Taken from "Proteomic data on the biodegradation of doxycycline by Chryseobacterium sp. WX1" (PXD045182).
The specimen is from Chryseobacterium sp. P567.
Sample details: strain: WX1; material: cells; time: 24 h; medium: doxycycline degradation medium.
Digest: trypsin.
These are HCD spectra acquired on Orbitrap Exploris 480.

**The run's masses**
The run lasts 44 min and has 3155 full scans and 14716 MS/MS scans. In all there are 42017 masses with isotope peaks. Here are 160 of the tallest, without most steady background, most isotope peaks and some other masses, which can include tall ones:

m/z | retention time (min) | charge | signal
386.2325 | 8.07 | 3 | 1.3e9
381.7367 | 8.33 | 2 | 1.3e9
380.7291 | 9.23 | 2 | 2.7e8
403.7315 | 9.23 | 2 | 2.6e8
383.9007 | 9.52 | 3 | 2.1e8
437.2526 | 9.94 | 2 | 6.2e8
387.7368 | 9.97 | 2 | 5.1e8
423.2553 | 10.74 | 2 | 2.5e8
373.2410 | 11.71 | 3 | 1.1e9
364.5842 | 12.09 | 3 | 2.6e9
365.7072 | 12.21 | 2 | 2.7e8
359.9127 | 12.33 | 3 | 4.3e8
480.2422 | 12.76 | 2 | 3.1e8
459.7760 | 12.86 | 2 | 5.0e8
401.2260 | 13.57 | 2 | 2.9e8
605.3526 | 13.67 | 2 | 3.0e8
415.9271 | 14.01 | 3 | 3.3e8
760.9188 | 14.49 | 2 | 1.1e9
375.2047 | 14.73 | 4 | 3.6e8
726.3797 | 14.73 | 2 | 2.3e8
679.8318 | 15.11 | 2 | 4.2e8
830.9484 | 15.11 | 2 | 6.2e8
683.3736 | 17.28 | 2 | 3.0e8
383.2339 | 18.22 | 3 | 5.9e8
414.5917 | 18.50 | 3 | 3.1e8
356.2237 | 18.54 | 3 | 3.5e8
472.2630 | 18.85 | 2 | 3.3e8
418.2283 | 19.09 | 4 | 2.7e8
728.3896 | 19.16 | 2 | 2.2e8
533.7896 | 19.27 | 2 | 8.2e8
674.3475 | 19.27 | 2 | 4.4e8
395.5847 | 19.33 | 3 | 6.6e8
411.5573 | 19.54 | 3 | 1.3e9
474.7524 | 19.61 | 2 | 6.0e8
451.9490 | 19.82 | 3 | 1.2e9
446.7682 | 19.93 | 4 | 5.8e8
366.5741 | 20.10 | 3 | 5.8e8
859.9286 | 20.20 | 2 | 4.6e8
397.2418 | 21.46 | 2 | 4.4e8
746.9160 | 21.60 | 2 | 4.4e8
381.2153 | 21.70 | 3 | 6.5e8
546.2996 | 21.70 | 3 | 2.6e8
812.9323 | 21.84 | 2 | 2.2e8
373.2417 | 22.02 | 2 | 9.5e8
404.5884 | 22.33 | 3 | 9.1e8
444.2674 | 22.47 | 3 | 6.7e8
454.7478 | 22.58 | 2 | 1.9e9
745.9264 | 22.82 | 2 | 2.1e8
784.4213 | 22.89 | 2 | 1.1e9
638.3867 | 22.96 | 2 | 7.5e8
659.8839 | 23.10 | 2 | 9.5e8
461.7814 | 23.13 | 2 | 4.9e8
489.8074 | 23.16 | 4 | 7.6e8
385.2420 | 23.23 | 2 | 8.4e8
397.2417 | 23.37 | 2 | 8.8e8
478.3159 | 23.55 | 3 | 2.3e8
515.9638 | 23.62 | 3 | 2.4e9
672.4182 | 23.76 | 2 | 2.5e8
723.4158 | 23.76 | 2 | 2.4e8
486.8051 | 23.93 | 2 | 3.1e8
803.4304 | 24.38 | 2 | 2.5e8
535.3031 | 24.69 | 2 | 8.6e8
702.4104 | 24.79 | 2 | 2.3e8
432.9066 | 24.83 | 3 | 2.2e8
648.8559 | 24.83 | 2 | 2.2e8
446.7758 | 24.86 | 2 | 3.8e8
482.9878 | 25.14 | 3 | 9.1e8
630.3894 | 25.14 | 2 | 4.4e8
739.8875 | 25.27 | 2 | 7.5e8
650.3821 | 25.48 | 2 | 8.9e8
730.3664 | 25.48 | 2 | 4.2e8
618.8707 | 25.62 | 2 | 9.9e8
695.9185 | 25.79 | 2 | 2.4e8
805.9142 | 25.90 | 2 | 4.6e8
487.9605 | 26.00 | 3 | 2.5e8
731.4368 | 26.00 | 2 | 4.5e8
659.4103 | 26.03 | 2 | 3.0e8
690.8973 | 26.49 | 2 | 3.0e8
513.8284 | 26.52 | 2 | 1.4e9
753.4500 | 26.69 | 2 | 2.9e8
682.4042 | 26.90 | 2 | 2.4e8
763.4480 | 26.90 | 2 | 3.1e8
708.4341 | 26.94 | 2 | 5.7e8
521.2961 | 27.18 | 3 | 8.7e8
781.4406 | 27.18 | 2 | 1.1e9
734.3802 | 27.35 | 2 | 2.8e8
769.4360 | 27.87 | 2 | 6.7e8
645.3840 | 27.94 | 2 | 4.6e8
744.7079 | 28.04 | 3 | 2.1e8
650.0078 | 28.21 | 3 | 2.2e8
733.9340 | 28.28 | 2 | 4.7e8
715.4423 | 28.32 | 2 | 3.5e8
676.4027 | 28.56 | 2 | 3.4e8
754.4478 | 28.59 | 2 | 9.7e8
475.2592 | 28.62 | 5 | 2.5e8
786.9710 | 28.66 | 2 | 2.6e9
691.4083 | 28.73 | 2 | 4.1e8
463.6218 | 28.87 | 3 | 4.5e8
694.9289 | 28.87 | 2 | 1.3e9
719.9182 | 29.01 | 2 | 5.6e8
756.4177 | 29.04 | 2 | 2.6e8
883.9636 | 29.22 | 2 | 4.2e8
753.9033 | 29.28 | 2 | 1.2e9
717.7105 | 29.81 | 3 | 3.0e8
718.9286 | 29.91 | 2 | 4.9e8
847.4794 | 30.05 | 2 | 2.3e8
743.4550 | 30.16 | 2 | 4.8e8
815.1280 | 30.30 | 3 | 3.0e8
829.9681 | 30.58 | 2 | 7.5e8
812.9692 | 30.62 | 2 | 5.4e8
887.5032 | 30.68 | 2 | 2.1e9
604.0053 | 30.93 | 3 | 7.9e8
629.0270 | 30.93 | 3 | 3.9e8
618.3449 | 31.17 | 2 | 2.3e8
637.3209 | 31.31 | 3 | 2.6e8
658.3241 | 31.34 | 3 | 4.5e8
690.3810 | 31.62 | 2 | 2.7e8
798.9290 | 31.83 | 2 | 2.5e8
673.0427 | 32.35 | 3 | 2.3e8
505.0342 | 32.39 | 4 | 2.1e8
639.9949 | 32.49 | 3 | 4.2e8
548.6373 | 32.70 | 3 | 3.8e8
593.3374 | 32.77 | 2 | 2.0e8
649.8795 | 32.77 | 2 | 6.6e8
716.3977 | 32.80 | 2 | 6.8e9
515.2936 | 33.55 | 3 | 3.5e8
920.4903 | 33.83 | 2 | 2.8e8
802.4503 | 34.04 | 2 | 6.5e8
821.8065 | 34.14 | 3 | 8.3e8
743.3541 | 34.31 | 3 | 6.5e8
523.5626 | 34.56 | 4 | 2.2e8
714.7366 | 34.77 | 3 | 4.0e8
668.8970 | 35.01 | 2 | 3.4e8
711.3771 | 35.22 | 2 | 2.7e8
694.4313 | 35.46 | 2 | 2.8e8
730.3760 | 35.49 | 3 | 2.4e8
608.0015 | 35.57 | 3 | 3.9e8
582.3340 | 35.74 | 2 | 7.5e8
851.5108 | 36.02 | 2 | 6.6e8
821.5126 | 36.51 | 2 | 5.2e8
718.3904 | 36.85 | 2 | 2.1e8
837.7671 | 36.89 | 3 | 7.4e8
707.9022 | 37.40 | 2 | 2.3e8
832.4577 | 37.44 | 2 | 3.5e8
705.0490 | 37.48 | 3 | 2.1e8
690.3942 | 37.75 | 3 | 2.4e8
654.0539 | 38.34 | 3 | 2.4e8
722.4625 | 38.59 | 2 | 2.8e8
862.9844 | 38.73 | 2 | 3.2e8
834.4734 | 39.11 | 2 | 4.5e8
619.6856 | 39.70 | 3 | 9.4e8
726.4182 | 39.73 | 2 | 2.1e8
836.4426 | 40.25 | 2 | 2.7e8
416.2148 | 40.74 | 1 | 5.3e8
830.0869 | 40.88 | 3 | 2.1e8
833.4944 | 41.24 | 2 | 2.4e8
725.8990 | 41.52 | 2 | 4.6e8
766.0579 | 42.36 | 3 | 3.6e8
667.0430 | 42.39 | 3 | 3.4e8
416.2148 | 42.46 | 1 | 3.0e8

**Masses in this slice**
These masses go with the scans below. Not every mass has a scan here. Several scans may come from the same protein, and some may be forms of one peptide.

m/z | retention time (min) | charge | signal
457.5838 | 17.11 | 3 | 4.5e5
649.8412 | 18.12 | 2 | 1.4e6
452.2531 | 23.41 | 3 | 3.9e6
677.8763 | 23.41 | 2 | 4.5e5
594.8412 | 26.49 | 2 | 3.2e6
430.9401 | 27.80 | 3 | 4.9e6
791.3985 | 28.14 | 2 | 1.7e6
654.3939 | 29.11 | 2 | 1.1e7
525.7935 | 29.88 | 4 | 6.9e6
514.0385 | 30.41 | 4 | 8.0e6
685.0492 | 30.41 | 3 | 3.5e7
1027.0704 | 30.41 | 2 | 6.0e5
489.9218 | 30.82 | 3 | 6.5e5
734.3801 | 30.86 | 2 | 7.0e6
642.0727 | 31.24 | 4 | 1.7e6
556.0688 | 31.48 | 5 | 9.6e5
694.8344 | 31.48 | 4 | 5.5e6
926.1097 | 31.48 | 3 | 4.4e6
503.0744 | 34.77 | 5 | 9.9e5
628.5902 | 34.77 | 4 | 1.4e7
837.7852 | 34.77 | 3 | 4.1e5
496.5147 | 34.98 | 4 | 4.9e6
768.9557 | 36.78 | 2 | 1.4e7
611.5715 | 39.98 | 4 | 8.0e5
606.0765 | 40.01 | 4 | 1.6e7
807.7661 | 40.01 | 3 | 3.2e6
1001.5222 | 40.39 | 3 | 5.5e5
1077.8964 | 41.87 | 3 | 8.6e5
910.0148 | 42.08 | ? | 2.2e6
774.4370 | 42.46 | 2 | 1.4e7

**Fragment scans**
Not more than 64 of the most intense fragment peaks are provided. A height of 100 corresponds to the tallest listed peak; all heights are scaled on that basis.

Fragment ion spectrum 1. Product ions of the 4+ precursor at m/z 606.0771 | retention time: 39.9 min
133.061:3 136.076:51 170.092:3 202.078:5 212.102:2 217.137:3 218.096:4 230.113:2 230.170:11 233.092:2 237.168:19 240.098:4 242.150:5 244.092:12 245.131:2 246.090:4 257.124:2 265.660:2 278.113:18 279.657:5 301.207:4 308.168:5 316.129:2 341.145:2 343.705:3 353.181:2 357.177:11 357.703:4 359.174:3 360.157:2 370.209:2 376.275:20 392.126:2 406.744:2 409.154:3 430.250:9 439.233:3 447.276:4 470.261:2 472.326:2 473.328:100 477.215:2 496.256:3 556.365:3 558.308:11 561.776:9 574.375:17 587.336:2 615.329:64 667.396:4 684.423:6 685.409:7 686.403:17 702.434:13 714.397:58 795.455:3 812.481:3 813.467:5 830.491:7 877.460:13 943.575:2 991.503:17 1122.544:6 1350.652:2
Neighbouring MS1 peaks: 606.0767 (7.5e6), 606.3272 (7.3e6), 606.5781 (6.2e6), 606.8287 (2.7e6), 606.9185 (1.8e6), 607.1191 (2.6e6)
Assigned peaks: 136.08 imm Y; 212.10 internal-QT-H2O; 217.14 internal-ML-CO; 218.10 internal-NM-CO; 230.11 internal-QT; 230.17 whole tag; 237.17 y2++; 242.15 internal-QL; 244.09 internal-DQ; 245.13 internal-ML; 246.09 internal-NM; 257.12 internal-QQ; 278.11 internal-YN; 301.21 b1; 357.18 internal-LDQ; 359.17 internal-NML; 360.16 internal-MLD; 370.21 internal-QLQ; 376.28 y1; 406.74 y5-H2O++; 409.15 internal-YNM; 430.25 b2; 470.26 internal-LDQL; 473.33 y2; 556.37 y3-H2O; 558.31 b3; 574.38 y3; 587.34 a4; 615.33 b4; 684.42 y4-H2O; 685.41 y4-NH3; 686.40 a5; 702.43 y4; 714.40 b5; 812.48 y5-H2O; 813.47 y5-NH3; 830.49 y5; 877.46 b6; 943.58 y6; 991.50 b7; 1122.54 b8; 1350.65 b10
Putative peptide: (tmt)-AEQGVYNMLDQLQQTPK(tmt) [near certain]

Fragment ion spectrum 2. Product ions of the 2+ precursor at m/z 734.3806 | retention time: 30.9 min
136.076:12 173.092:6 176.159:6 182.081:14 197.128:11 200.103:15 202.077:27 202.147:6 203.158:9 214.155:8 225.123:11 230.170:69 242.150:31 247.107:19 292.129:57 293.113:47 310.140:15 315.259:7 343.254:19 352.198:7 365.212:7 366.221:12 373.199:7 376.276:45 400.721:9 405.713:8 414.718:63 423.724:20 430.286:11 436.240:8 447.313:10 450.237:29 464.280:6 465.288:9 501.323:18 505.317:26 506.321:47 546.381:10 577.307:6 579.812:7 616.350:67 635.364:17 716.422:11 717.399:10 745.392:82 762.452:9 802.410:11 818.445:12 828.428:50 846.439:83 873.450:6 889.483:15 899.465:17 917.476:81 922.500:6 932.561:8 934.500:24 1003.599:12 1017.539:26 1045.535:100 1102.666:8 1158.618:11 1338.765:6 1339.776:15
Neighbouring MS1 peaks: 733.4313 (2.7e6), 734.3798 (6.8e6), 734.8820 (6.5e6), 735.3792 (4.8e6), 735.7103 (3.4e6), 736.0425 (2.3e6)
Assigned peaks: 136.08 imm Y; 173.09 internal-TA; 182.08 y1; 200.10 internal-AQ; 214.16 internal-QL-CO; 230.17 whole tag; 242.15 internal-QL; 292.13 y2-H2O; 293.11 y2-NH3; 310.14 y2; 315.26 a1; 343.25 b1; 430.29 b2; 501.32 b3; 616.35 b4; 717.40 a5; 745.39 b5; 818.45 a6; 828.43 b6-H2O; 846.44 b6; 889.48 a7; 899.47 b7-H2O; 917.48 b7; 1017.54 a8; 1045.54 b8; 1158.62 b9
Putative peptide: (tmt)-ISADETAQLQY [near certain]

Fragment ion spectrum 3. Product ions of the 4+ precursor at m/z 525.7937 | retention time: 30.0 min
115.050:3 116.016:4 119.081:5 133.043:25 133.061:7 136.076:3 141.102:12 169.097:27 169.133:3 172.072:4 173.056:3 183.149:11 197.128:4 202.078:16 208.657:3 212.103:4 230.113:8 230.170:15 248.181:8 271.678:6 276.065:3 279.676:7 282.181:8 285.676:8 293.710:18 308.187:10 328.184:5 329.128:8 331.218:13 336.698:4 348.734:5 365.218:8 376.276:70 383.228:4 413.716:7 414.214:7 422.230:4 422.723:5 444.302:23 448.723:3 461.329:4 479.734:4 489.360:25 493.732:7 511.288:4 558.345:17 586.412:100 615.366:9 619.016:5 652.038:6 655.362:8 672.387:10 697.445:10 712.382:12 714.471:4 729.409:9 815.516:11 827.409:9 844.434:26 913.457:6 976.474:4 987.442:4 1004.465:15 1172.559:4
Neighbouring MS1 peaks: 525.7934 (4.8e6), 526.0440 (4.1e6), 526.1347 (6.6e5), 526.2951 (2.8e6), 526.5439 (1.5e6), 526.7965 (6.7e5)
Assigned peaks: 115.05 internal-GG; 133.04 imm C(cam); 141.10 internal-PA-CO; 169.10 internal-PA; 172.07 internal-NG; 173.06 internal-GD; 212.10 internal-TQ-H2O; 230.11 internal-TQ; 230.17 whole tag; 276.07 internal-DC(cam); 282.18 internal-PAI; 293.71 y3++; 329.13 internal-C(cam)PA; 331.22 b1; 376.28 y1; 383.23 internal-PAIT; 444.30 b2; 489.36 y2; 511.29 internal-PAITQ; 558.35 b3; 586.41 y3; 615.37 b4; 655.36 b5-NH3; 672.39 b5; 697.45 y4-NH3; 712.38 b6-NH3; 714.47 y4; 729.41 b6; 815.52 y5; 827.41 b7-NH3; 844.43 b7; 976.47 a8; 987.44 b8-NH3; 1004.47 b8; 1172.56 b10
Putative peptide: (tmt)-TLNGGGDC(cam)PAITQPIK(tmt) [near certain]

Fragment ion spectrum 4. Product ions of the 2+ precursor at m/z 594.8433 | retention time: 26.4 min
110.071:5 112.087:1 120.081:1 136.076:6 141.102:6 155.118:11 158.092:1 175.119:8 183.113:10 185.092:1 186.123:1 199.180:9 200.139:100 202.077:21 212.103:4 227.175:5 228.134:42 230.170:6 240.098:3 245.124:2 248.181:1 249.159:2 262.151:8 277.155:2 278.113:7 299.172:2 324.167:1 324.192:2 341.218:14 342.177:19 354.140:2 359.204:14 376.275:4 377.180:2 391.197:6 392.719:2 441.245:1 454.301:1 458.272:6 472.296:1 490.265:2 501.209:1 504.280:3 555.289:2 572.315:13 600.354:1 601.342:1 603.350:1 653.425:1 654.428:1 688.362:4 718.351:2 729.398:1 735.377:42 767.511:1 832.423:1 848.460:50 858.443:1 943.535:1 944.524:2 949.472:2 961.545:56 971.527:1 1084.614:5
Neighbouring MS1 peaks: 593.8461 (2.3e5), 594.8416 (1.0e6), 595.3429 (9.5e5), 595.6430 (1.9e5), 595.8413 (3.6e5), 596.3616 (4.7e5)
Assigned peaks: 112.09 imm R-NH3; 136.08 imm Y; 158.09 y1-NH3; 175.12 y1; 185.09 internal-PS; 199.18 internal-II-CO; 200.14 a2; 227.18 internal-II; 228.13 b2; 245.12 y2-NH3; 249.16 internal-IY-CO; 262.15 y2; 277.16 internal-IY; 278.11 internal-YN; 324.19 b3-NH3; 341.22 b3; 342.18 y3-NH3; 359.20 y3; 377.18 internal-YNV; 391.20 internal-IYN; 441.25 y4-NH3; 454.30 b4; 458.27 y4; 490.27 internal-IYNV; 504.28 internal-IIYN; 555.29 y5-NH3; 572.32 y5; 718.35 y6-NH3; 735.38 y6; 848.46 y7; 943.54 y8-H2O; 944.52 y8-NH3; 961.55 y8
Putative peptide: NIIIYNVPSR [very likely]

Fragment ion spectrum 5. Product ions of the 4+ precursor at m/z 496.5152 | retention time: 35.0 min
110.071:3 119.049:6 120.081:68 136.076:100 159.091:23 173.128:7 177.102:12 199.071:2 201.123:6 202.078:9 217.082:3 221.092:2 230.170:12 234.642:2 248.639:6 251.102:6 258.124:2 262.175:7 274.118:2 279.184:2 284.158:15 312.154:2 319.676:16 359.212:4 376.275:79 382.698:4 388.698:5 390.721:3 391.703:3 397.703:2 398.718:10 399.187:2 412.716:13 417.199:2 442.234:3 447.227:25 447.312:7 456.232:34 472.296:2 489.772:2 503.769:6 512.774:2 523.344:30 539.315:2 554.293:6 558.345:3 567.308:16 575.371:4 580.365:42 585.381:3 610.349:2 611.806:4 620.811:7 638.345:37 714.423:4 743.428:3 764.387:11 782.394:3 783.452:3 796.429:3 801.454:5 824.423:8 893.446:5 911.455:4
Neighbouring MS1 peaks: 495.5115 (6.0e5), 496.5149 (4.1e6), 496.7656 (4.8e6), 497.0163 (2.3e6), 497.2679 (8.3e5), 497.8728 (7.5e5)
Assigned peaks: 110.07 imm H; 120.08 imm F; 136.08 imm Y; 159.09 imm W; 173.13 internal-SL-CO; 199.07 internal-TD-H2O; 201.12 internal-SL; 217.08 internal-TD; 221.09 internal-YG; 230.17 whole tag; 248.64 b2++; 258.12 internal-AW; 262.18 y2++; 274.12 internal-WS; 284.16 b3++; 319.68 b4++; 359.21 b1; 376.28 y1; 412.72 b5++; 417.20 internal-SLTD; 447.23 b6-H2O++; 456.23 b6++; 503.77 b7-H2O++; 512.77 b7++; 523.34 y2; 539.32 a3; 554.29 b8-H2O++; 567.31 b3; 580.37 y3; 610.35 a4; 611.81 b9-H2O++; 620.81 b9++; 638.35 b4; 743.43 y4; 796.43 a5; 824.42 b5; 893.45 b6-H2O; 911.46 b6
Putative peptide: (tmt)-EHAAWSLTDYGFK(tmt) [near certain]

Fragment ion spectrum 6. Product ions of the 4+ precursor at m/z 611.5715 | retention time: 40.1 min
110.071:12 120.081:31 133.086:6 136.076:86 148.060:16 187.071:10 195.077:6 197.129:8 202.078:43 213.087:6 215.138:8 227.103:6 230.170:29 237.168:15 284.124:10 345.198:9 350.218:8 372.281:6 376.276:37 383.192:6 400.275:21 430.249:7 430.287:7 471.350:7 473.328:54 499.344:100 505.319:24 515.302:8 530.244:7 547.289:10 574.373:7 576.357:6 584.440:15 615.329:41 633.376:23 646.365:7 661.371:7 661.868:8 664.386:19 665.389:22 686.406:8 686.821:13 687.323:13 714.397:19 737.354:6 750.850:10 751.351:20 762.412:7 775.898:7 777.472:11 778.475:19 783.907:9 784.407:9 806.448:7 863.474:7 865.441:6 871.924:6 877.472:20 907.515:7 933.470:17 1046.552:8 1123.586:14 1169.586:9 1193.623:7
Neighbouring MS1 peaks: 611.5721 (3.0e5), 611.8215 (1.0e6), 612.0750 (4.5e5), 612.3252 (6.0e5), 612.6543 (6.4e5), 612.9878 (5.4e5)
Compared with scan 1, this peptide measures about 21.98 Da heavier. The peaks in common include scan 1's b2, b4, b5, y1, y2, y2++ and y3.
Assigned peaks: 136.08 imm Y; 230.17 whole tag; 237.17 y2++; 376.28 y1; 430.25 b2; 473.33 y2; 574.37 y3; 615.33 b4; 661.37 y9++; 661.87 y9++ isotope; 686.41 a5; 714.40 b5; 783.91 y11++; 784.41 y11++ isotope; 865.44 y12++
Putative peptide: (tmt)-AEQGVYNMLDQLQQTPK(tmt) + a sodium ion in place of a proton (+21.982 Da) (site open) [very likely]

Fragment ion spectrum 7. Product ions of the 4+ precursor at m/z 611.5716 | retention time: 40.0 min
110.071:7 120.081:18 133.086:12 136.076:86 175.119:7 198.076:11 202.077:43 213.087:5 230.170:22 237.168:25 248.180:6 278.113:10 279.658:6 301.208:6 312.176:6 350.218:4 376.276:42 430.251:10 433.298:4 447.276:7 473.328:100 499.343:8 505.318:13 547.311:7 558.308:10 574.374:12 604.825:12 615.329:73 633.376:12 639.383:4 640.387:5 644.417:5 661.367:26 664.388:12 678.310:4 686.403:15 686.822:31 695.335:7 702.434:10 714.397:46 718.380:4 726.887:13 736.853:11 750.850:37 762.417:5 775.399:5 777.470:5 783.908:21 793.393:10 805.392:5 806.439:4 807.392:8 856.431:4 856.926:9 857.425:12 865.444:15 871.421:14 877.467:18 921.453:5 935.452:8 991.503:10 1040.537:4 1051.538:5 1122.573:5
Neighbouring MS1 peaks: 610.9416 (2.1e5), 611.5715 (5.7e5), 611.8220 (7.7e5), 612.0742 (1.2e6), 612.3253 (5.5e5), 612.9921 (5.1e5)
The same precursor as scan 6 and at about the same time. Shared peaks include scan 6's b5, y1, y2, y2++, y3, y9++, y11++ and y12++.
Assigned peaks: 136.08 imm Y; 230.17 whole tag; 237.17 y2++; 278.11 internal-YN; 301.21 b1; 376.28 y1; 430.25 b2; 473.33 y2; 558.31 b3; 574.37 y3; 604.83 y8++; 615.33 b4; 661.37 y9++; 686.40 a5; 702.43 y4; 714.40 b5; 718.38 y10-NH3++; 726.89 y10++; 775.40 y11-NH3++; 783.91 y11++; 856.43 y12-H2O++; 856.93 y12-NH3++; 857.43 y12-NH3++ isotope; 865.44 y12++; 877.47 b6; 991.50 b7
Putative peptide: (tmt)-AEQGVYNMLDQLQQTPK(tmt), carrying a sodium ion in place of a proton (+21.982 Da) at an undetermined site [very likely]

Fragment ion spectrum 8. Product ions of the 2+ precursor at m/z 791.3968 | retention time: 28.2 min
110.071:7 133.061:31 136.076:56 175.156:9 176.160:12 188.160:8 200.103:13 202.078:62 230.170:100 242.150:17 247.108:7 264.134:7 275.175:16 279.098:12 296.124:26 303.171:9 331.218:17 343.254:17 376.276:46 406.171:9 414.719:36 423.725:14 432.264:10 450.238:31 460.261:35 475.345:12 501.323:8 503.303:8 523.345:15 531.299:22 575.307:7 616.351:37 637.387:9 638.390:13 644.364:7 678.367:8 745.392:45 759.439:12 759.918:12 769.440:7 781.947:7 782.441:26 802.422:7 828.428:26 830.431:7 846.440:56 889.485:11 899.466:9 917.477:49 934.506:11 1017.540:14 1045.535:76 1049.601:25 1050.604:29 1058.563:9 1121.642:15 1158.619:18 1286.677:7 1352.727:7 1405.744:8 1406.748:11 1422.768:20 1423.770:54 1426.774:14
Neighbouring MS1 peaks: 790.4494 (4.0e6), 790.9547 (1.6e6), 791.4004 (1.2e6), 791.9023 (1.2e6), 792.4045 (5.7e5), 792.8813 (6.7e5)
Relative to scan 2, the neutral mass is about 114.03 Da heavier. The peaks in common include that scan's b1, b3, b4, b5, b6, b7, b8 and b9.
Assigned peaks: 133.06 y1; 136.08 imm Y; 230.17 whole tag; 279.10 y2-NH3; 296.12 y2; 343.25 b1; 406.17 y3-H2O; 501.32 b3; 616.35 b4; 745.39 b5; 828.43 b6-H2O; 846.44 b6; 889.49 a7; 899.47 b7-H2O; 917.48 b7; 1017.54 a8; 1045.54 b8; 1158.62 b9; 1286.68 b10
Putative peptide: (tmt)-ISADETAQLQYN [very likely]

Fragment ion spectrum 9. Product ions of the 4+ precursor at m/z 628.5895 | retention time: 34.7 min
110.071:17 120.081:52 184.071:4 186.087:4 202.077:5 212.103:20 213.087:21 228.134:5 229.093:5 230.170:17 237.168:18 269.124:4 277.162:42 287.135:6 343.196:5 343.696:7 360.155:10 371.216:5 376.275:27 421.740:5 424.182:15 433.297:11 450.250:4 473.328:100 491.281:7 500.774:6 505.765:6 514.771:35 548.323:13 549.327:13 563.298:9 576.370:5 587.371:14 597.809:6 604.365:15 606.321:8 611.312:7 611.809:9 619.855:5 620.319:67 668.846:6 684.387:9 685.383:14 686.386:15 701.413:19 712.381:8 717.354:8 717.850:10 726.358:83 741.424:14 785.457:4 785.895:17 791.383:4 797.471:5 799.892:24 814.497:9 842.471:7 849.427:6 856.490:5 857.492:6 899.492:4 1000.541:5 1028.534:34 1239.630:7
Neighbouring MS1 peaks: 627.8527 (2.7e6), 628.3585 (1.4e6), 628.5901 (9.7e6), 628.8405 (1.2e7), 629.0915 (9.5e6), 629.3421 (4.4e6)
Assigned peaks: 110.07 imm H; 120.08 imm F; 212.10 internal-PN; 213.09 internal-PD; 228.13 internal-NI; 229.09 internal-NN; 230.17 whole tag; 237.17 y2++; 360.16 internal-PDF; 371.22 b4++; 376.28 y1; 421.74 b5++; 424.18 internal-PNPD; 450.25 b6++; 473.33 y2; 491.28 b2; 505.77 b7-H2O++; 514.77 b7++; 563.30 b8++; 576.37 a3; 587.37 y3; 604.37 b3; 611.31 b9-H2O++; 611.81 b9-NH3++; 620.32 b9++; 668.85 b10++; 684.39 y4-NH3; 701.41 y4; 717.35 b11-H2O++; 717.85 b11-NH3++; 726.36 b11++; 741.42 b4; 791.38 b12-NH3++; 797.47 y5-NH3; 799.89 b12++; 814.50 y5; 842.47 b5; 849.43 b13++; 899.49 b6; 1000.54 a7; 1028.53 b7; 1239.63 b9
Putative peptide: (tmt)-FNIHTGEPNPDFVLNNPK(tmt) [near certain]

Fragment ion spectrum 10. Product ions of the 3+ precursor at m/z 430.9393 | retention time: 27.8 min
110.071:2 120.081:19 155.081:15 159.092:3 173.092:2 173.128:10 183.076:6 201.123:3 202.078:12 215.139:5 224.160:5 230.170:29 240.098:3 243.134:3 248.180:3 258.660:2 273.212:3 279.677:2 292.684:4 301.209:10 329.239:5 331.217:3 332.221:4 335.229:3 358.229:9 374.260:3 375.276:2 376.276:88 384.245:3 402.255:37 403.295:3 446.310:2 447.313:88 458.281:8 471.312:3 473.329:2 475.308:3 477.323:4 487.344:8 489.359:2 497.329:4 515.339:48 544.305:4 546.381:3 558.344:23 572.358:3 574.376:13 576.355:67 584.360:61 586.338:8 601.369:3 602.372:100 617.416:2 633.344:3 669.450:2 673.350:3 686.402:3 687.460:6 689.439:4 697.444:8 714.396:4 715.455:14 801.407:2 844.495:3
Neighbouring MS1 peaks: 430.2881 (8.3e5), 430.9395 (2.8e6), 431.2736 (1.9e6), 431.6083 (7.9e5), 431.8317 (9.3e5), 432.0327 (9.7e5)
Assigned peaks: 173.13 internal-LS-CO; 201.12 internal-LS; 215.14 internal-TL; 224.16 y2++; 230.17 whole tag; 243.13 internal-IE; 273.21 a1; 279.68 y3-H2O++; 301.21 b1; 374.26 a2; 376.28 y1; 384.25 b2-H2O; 402.26 b2; 447.31 y2; 487.34 a3; 497.33 b3-H2O; 515.34 b3; 558.34 y3-H2O; 574.38 a4; 576.36 y3; 584.36 b4-H2O; 602.37 b4; 687.46 a5; 689.44 y4; 697.44 b5-H2O; 715.46 b5; 844.50 b6
Putative peptide: (tmt)-ATLSIEAK(tmt) [near certain]

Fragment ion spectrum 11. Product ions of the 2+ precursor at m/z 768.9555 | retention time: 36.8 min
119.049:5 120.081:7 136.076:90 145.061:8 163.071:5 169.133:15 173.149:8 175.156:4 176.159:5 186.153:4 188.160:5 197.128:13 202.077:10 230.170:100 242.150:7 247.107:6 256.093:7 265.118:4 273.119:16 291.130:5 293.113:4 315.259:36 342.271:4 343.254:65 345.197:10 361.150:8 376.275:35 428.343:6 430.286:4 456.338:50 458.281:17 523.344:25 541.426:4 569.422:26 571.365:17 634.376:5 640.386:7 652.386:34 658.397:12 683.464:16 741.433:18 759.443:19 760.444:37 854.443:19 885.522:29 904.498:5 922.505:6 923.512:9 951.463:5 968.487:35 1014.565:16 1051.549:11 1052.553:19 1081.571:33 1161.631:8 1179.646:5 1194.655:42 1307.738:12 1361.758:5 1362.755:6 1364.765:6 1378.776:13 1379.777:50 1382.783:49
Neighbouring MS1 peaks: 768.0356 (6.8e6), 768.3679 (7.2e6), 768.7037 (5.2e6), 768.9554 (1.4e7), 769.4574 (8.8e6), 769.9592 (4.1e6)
Assigned peaks: 120.08 imm F; 230.17 whole tag; 315.26 a1; 343.25 b1; 376.28 y1; 428.34 a2; 456.34 b2; 523.34 y2; 541.43 a3; 569.42 b3; 634.38 y3-H2O; 652.39 y3; 683.46 b4; 760.44 precursor-NH3++; 854.44 y5; 885.52 b6; 951.46 y6-NH3; 968.49 y6; 1014.57 b7; 1081.57 y7; 1161.63 b8; 1194.66 y8
Putative peptide: (tmt)-ILLNSDEFK(tmt) [near certain]

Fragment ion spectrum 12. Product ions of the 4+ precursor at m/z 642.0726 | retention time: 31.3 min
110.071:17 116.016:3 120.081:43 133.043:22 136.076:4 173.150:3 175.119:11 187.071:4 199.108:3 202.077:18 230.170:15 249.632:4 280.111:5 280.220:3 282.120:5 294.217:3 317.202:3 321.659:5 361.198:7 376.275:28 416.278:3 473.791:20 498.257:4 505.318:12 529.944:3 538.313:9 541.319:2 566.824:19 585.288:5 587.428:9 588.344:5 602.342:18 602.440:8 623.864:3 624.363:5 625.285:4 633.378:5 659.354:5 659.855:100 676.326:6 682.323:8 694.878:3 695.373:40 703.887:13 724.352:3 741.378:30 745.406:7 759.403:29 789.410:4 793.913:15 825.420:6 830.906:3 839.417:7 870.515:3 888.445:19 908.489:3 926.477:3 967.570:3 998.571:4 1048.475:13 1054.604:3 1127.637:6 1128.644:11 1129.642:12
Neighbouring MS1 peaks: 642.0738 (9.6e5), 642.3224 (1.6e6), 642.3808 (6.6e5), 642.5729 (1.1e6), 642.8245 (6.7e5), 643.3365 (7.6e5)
Assigned peaks: 110.07 imm H; 120.08 imm F; 133.04 imm C(cam); 175.12 y1; 187.07 internal-EG; 230.17 whole tag; 249.63 y3++; 282.12 internal-GSH; 294.22 b1++; 321.66 y5++; 361.20 y2; 416.28 b3++; 473.79 b4++; 498.26 y3; 538.31 b5++; 566.82 b6++; 585.29 y4; 587.43 b1; 602.34 b7++; 625.29 y5-NH3; 659.86 b8++; 695.37 b9++; 724.35 y6-NH3; 741.38 y6; 759.40 b10++; 830.91 b11-NH3++; 839.42 b11++; 888.45 y7; 1048.48 y8
Putative peptide: (tmt)-K(tmt)PFDEGADAQC(cam)FVGSHWR [near certain]

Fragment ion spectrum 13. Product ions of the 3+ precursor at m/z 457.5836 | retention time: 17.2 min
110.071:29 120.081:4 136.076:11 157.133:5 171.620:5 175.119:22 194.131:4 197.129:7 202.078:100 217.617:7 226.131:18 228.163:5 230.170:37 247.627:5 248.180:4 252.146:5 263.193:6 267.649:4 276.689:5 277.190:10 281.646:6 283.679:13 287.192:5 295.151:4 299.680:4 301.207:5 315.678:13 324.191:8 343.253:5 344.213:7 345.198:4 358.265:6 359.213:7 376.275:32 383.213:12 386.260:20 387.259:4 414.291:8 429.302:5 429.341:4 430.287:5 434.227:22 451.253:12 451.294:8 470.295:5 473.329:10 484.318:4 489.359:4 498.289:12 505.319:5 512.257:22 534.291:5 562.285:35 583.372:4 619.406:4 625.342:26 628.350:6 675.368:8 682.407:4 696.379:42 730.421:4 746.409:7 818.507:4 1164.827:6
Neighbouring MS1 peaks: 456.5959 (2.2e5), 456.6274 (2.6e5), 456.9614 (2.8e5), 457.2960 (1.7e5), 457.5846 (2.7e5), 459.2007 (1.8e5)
Assigned peaks: 110.07 imm H; 175.12 y1; 230.17 whole tag; 247.63 y4-H2O++; 287.19 b1; 295.15 y2-NH3; 383.21 y3; 434.23 b2; 498.29 b3-CH4SO; 512.26 y4; 534.29 a3; 562.29 b3; 625.34 y5; 675.37 b4; 682.41 b5-CH4SO; 696.38 y6; 746.41 b5
Putative peptide: (tmt)-GM(ox)QIAIEAHR [near certain]

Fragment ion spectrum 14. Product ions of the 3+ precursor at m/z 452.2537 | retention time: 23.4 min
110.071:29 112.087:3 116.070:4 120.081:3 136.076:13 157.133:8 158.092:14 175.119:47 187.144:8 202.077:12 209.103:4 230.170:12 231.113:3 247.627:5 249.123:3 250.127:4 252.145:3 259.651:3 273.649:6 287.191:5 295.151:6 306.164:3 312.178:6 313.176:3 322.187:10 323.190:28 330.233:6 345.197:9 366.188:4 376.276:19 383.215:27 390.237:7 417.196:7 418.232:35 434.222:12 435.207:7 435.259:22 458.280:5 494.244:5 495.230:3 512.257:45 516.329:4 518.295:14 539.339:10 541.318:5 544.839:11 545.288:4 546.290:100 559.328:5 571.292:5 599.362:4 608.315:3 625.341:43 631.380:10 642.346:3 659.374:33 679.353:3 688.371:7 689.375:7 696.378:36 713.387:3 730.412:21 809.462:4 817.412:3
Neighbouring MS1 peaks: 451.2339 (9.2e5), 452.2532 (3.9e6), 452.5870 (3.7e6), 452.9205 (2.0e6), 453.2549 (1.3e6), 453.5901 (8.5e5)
Relative to scan 13, the neutral mass is about 15.99 Da lighter. Shared peaks include scan 13's b1, y1, y3, y4, y5 and y6. Moved by the same mass: scan 13's b2 to 418.23, b3 to 546.29, b4 to 659.37, b5 to 730.41.
Assigned peaks: 110.07 imm H; 112.09 imm R-NH3; 158.09 y1-NH3; 175.12 y1; 209.10 internal-AH; 230.17 whole tag; 247.63 y4-H2O++; 287.19 b1; 295.15 y2-NH3; 312.18 y2; 313.18 y5++; 366.19 y3-NH3; 383.22 y3; 390.24 a2; 418.23 b2; 494.24 y4-H2O; 495.23 y4-NH3; 512.26 y4; 518.30 a3; 546.29 b3; 608.32 y5-NH3; 625.34 y5; 631.38 a4; 642.35 b4-NH3; 659.37 b4; 679.35 y6-NH3; 696.38 y6; 713.39 b5-NH3; 730.41 b5; 809.46 y7
Putative peptide: (tmt)-GMQIAIEAHR [near certain]

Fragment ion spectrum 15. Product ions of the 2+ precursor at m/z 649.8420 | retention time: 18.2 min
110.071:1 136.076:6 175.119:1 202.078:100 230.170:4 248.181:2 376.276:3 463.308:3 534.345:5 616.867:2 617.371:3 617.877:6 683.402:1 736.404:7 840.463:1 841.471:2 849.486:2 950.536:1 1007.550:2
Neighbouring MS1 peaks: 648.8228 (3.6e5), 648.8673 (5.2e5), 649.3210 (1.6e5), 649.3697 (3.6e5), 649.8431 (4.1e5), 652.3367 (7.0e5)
Assigned peaks: 136.08 imm Y; 230.17 whole tag; 376.28 y1; 463.31 y2; 534.35 y3; 736.40 y5; 849.49 y6; 950.54 y7; 1007.55 y8
Putative peptide: GAYGTLSDASK(tmt) [near certain]

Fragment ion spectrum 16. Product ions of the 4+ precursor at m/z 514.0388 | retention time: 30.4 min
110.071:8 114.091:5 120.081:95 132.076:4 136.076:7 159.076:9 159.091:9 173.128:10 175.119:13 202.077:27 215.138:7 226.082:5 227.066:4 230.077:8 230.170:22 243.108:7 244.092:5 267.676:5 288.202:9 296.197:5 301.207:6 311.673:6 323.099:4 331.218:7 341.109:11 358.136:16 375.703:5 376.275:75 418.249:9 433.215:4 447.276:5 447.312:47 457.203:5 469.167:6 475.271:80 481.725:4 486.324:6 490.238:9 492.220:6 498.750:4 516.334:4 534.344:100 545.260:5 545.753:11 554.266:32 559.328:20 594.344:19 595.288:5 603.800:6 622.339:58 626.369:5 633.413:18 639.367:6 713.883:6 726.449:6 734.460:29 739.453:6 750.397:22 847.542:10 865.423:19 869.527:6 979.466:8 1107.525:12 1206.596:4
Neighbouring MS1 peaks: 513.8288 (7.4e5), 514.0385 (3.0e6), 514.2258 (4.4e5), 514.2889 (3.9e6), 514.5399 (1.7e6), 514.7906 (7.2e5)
Assigned peaks: 120.08 imm F; 159.08 internal-SA; 215.14 internal-IT; 230.08 internal-DN; 230.17 whole tag; 243.11 internal-NQ; 244.09 internal-QD; 267.68 y3++; 331.22 b1; 358.14 internal-QDN; 376.28 y1; 418.25 b2; 447.28 a3; 447.31 y2; 457.20 internal-DNQV; 475.27 b3; 516.33 y3-H2O; 534.34 y3; 594.34 a4; 622.34 b4; 633.41 y4; 734.46 y5; 750.40 b5; 847.54 y6; 865.42 b6; 979.47 b7; 1107.53 b8; 1206.60 b9
Putative peptide: (tmt)-TSGFQDNQVITVSAK(tmt) [near certain]

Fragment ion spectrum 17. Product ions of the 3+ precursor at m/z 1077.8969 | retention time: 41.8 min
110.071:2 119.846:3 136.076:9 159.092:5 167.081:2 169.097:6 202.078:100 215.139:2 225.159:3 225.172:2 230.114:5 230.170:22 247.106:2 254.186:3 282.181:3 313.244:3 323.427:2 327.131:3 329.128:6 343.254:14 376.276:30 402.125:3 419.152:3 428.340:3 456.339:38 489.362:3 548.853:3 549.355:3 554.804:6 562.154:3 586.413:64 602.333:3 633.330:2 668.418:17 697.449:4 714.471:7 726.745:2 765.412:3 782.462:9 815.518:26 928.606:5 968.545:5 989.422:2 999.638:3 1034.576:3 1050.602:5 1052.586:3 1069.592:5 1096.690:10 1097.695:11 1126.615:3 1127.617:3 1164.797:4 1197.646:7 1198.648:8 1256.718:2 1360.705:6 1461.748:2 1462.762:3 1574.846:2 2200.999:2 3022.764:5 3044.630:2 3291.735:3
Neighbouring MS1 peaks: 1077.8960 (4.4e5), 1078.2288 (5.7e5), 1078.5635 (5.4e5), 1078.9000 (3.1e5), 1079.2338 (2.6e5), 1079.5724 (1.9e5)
Compared with scan 3, the neutral mass is about 1131.52 Da heavier. Recurring here: scan 3's y1, y2, y3, y4 and y5.
Assigned peaks: 136.08 imm Y; 159.09 imm W; 169.10 internal-PA; 215.14 internal-TL; 230.11 internal-TQ; 230.17 whole tag; 282.18 internal-PAI; 327.13 internal-PN(deam)N; 329.13 internal-C(cam)PA; 343.25 b1; 376.28 y1; 428.34 a2; 456.34 b2; 489.36 y2; 548.85 y8++; 549.36 y8++ isotope; 586.41 y3; 668.42 b4; 697.45 y4-NH3; 714.47 y4; 782.46 b5; 815.52 y5; 928.61 y6; 968.55 b6; 999.64 y7; 1069.59 b7; 1096.69 y8; 1097.70 y8 isotope; 1126.62 b8; 1127.62 b8 isotope; 1197.65 b9; 1198.65 b9 isotope; 1256.72 y9; 1360.71 b10; 1461.75 b11; 1462.76 b11 isotope; 1574.85 b12
Putative peptide: (tmt)-LIPN(deam)NWTGAYTLN(deam)GGGDC(cam)PAITQPIK(tmt) [very likely]

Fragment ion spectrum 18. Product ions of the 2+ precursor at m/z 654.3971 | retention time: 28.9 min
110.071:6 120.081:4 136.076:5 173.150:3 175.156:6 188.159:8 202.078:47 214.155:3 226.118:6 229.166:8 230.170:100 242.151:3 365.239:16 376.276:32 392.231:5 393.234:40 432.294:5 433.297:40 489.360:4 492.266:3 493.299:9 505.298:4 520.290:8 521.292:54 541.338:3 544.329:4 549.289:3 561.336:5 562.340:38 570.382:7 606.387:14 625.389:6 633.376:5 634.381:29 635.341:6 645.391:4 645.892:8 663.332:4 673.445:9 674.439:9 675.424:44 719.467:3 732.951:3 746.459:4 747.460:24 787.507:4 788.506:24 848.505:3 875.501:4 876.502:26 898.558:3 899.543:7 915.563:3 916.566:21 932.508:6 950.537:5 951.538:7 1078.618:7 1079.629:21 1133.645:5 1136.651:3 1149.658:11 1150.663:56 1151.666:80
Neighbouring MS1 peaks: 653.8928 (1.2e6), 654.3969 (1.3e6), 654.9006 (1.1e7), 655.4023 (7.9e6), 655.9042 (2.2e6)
Assigned peaks: 136.08 imm Y; 230.17 whole tag; 376.28 y1; 433.30 y2; 520.29 b4; 544.33 y3-H2O; 562.34 y3; 633.38 b5; 645.39 precursor-H2O++; 645.89 precursor-NH3++; 675.42 y4; 746.46 b6; 788.51 y5; 875.50 b7; 932.51 b8; 1151.67 y8
Putative peptide: RSYLLLEGK(tmt) [near certain]

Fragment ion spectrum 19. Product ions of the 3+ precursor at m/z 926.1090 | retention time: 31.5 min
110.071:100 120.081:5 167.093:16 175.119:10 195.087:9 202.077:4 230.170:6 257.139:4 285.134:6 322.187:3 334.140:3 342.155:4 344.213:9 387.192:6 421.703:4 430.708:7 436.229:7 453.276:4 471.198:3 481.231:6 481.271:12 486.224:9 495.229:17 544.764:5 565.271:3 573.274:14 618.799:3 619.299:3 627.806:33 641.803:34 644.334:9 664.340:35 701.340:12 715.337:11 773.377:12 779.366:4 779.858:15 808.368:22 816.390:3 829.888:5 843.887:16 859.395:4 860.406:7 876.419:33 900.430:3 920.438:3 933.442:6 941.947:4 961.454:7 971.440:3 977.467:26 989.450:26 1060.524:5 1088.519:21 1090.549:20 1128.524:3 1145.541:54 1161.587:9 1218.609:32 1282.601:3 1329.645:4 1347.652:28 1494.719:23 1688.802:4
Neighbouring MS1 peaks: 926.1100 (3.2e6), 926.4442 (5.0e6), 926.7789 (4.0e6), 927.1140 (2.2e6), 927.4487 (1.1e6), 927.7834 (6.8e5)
Assigned peaks: 110.07 imm H; 120.08 imm F; 167.09 internal-GH-CO; 175.12 y1; 195.09 internal-GH; 230.17 whole tag; 257.14 internal-HF-CO; 285.13 internal-HF; 322.19 y2; 334.14 internal-FEG; 342.16 internal-GHF; 344.21 b1; 387.19 b4++; 421.70 b5-H2O++; 430.71 b5++; 436.23 y3; 453.28 a2; 471.20 internal-GHFE; 481.27 b2; 486.22 b6-H2O++; 495.23 b6++; 544.76 b7++; 565.27 y4; 573.27 b8++; 641.80 b9++; 644.33 b3; 664.34 y5; 715.34 b10++; 773.38 b4; 779.37 y6; 779.86 b11++; 808.37 b12++; 816.39 y14++; 843.89 b13++; 859.40 y7-NH3; 860.41 b5; 876.42 y7; 900.43 b14++; 920.44 precursor-NH3+++; 941.95 b15-H2O++; 961.45 a6; 971.44 b6-H2O; 977.47 y8; 989.45 b6; 1060.52 a7; 1088.52 b7; 1090.55 y9; 1128.52 b8-NH3; 1145.54 b8; 1161.59 y10; 1218.61 y11; 1282.60 b9; 1329.65 y12-H2O; 1347.65 y12; 1494.72 y13; 1688.80 y15
Putative peptide: (tmt)-NHYESEVGHFEGAITPDVENFR [near certain]

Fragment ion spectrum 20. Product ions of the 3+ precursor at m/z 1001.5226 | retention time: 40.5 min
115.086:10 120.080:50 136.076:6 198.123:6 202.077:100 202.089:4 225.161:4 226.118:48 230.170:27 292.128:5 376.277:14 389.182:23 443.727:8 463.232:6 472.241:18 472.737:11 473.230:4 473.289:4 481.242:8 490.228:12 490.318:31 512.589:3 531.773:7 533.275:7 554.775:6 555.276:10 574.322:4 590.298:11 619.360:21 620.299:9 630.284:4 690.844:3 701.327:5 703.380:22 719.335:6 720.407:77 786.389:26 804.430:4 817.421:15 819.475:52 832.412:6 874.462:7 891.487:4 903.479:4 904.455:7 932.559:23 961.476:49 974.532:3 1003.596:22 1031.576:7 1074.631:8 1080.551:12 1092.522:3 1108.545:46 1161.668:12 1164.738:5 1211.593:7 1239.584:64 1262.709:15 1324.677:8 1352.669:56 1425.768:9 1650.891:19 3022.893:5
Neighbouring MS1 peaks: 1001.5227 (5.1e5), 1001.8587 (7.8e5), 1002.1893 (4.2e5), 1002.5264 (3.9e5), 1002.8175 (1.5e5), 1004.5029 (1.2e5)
Assigned peaks: 120.08 imm F; 136.08 imm Y; 198.12 internal-PQ-CO; 226.12 internal-PQ; 230.17 whole tag; 292.13 internal-QY; 376.28 y1; 389.18 internal-PQY; 473.29 y2-NH3; 490.23 internal-PQYT; 490.32 y2; 533.28 b3; 590.30 b4; 619.36 y3; 703.38 b5; 720.41 y4; 817.42 b6; 819.48 y5; 904.46 b7; 932.56 y6; 961.48 b8; 1003.60 y7; 1074.63 y8; 1080.55 a9; 1108.55 b9; 1161.67 y9; 1211.59 a10; 1239.58 b10; 1262.71 y10; 1324.68 a11; 1352.67 b11; 1425.77 y11; 1650.89 y13
Putative peptide: (tmt)-ESSGLNSGFMIPQYTSAALVTENK(tmt) [near certain]

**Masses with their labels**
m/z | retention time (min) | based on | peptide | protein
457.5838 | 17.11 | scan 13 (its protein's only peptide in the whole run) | (tmt)-GM(ox)QIAIEAHR | Beta-mannosidase B (A0A411DLM6) (rests on one peptide)
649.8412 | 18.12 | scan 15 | GAYGTLSDASK(tmt) | Carboxypeptidase-like regulatory domain-containing protein (A0A411DP94)
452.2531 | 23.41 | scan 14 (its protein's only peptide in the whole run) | (tmt)-GMQIAIEAHR | Beta-mannosidase B (A0A411DLM6) (rests on one peptide)
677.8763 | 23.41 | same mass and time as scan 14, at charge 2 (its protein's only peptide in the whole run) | (tmt)-GMQIAIEAHR | Beta-mannosidase B (A0A411DLM6) (rests on one peptide)
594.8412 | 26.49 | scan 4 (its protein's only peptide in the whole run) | NIIIYNVPSR | dapA (rests on one peptide)
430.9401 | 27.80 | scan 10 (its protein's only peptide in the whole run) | (tmt)-ATLSIEAK(tmt) | TraR/DksA family transcriptional regulator (A0A1Z3W5J0) (rests on one peptide)
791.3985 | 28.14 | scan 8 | (tmt)-ISADETAQLQYN | hutH
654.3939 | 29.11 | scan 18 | RSYLLLEGK(tmt) | hutH
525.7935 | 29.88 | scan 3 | (tmt)-TLNGGGDC(cam)PAITQPIK(tmt) | Uncharacterized protein (A0A411DQW5)
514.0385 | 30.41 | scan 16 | (tmt)-TSGFQDNQVITVSAK(tmt) | Carboxypeptidase-like regulatory domain-containing protein (A0A411DP94)
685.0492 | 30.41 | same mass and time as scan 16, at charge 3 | (tmt)-TSGFQDNQVITVSAK(tmt) | Carboxypeptidase-like regulatory domain-containing protein (A0A411DP94)
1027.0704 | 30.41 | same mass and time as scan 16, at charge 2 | (tmt)-TSGFQDNQVITVSAK(tmt) | Carboxypeptidase-like regulatory domain-containing protein (A0A411DP94)
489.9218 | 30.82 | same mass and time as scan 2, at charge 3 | (tmt)-ISADETAQLQY | hutH
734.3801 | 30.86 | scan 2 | (tmt)-ISADETAQLQY | hutH
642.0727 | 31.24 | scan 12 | (tmt)-K(tmt)PFDEGADAQC(cam)FVGSHWR | Uncharacterized protein (A0A411DQW5)
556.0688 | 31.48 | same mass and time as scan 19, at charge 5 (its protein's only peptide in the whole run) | (tmt)-NHYESEVGHFEGAITPDVENFR | trhO (rests on one peptide)
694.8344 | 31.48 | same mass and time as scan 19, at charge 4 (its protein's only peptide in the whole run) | (tmt)-NHYESEVGHFEGAITPDVENFR | trhO (rests on one peptide)
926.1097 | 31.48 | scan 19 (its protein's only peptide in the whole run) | (tmt)-NHYESEVGHFEGAITPDVENFR | trhO (rests on one peptide)
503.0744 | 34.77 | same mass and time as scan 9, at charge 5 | (tmt)-FNIHTGEPNPDFVLNNPK(tmt) | leuD
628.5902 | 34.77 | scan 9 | (tmt)-FNIHTGEPNPDFVLNNPK(tmt) | leuD
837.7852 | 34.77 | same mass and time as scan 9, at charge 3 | (tmt)-FNIHTGEPNPDFVLNNPK(tmt) | leuD
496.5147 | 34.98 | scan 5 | (tmt)-EHAAWSLTDYGFK(tmt) | leuD
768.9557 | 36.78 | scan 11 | (tmt)-ILLNSDEFK(tmt) | rpoA
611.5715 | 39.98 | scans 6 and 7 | (tmt)-AEQGVYNMLDQLQQTPK(tmt) with a sodium ion in place of a proton (+21.982 Da) (unlocalised) | Carboxypeptidase-like regulatory domain-containing protein (A0A411DP94)
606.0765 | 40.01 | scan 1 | (tmt)-AEQGVYNMLDQLQQTPK(tmt) | Carboxypeptidase-like regulatory domain-containing protein (A0A411DP94)
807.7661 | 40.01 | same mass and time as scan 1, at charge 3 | (tmt)-AEQGVYNMLDQLQQTPK(tmt) | Carboxypeptidase-like regulatory domain-containing protein (A0A411DP94)
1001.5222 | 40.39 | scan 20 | (tmt)-ESSGLNSGFMIPQYTSAALVTENK(tmt) | hutH
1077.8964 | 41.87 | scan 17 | (tmt)-LIPN(deam)NWTGAYTLN(deam)GGGDC(cam)PAITQPIK(tmt) | Uncharacterized protein (A0A411DQW5)
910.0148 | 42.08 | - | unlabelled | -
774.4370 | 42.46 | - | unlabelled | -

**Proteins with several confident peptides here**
- Scans 1, 6, 7, 15 and 16: 3 peptides of Carboxypeptidase-like regulatory domain-containing protein (EU348_13725, A0A411DP94, Chryseobacterium indologenes). These scans cover residues 238-252, 435-451 and 781-791 of its 855 residues.
- Scans 2, 8, 18 and 20: 4 peptides of Histidine ammonia-lyase (hutH, A0AAJ1VLR7, Chryseobacterium gambrini). These scans cover residues 65-76, 351-359 and 368-391 of its 495 residues.
- Scans 3, 12 and 17: 3 peptides of Uncharacterized protein (EU348_16825, A0A411DQW5, Chryseobacterium indologenes). These scans cover residues 56-99 of its 163 residues.
- Scans 5 and 9: 2 peptides of 3-isopropylmalate dehydratase small subunit (leuD, A0A411DMS8, Chryseobacterium indologenes). These scans cover residues 48-65 and 84-96 of its 202 residues.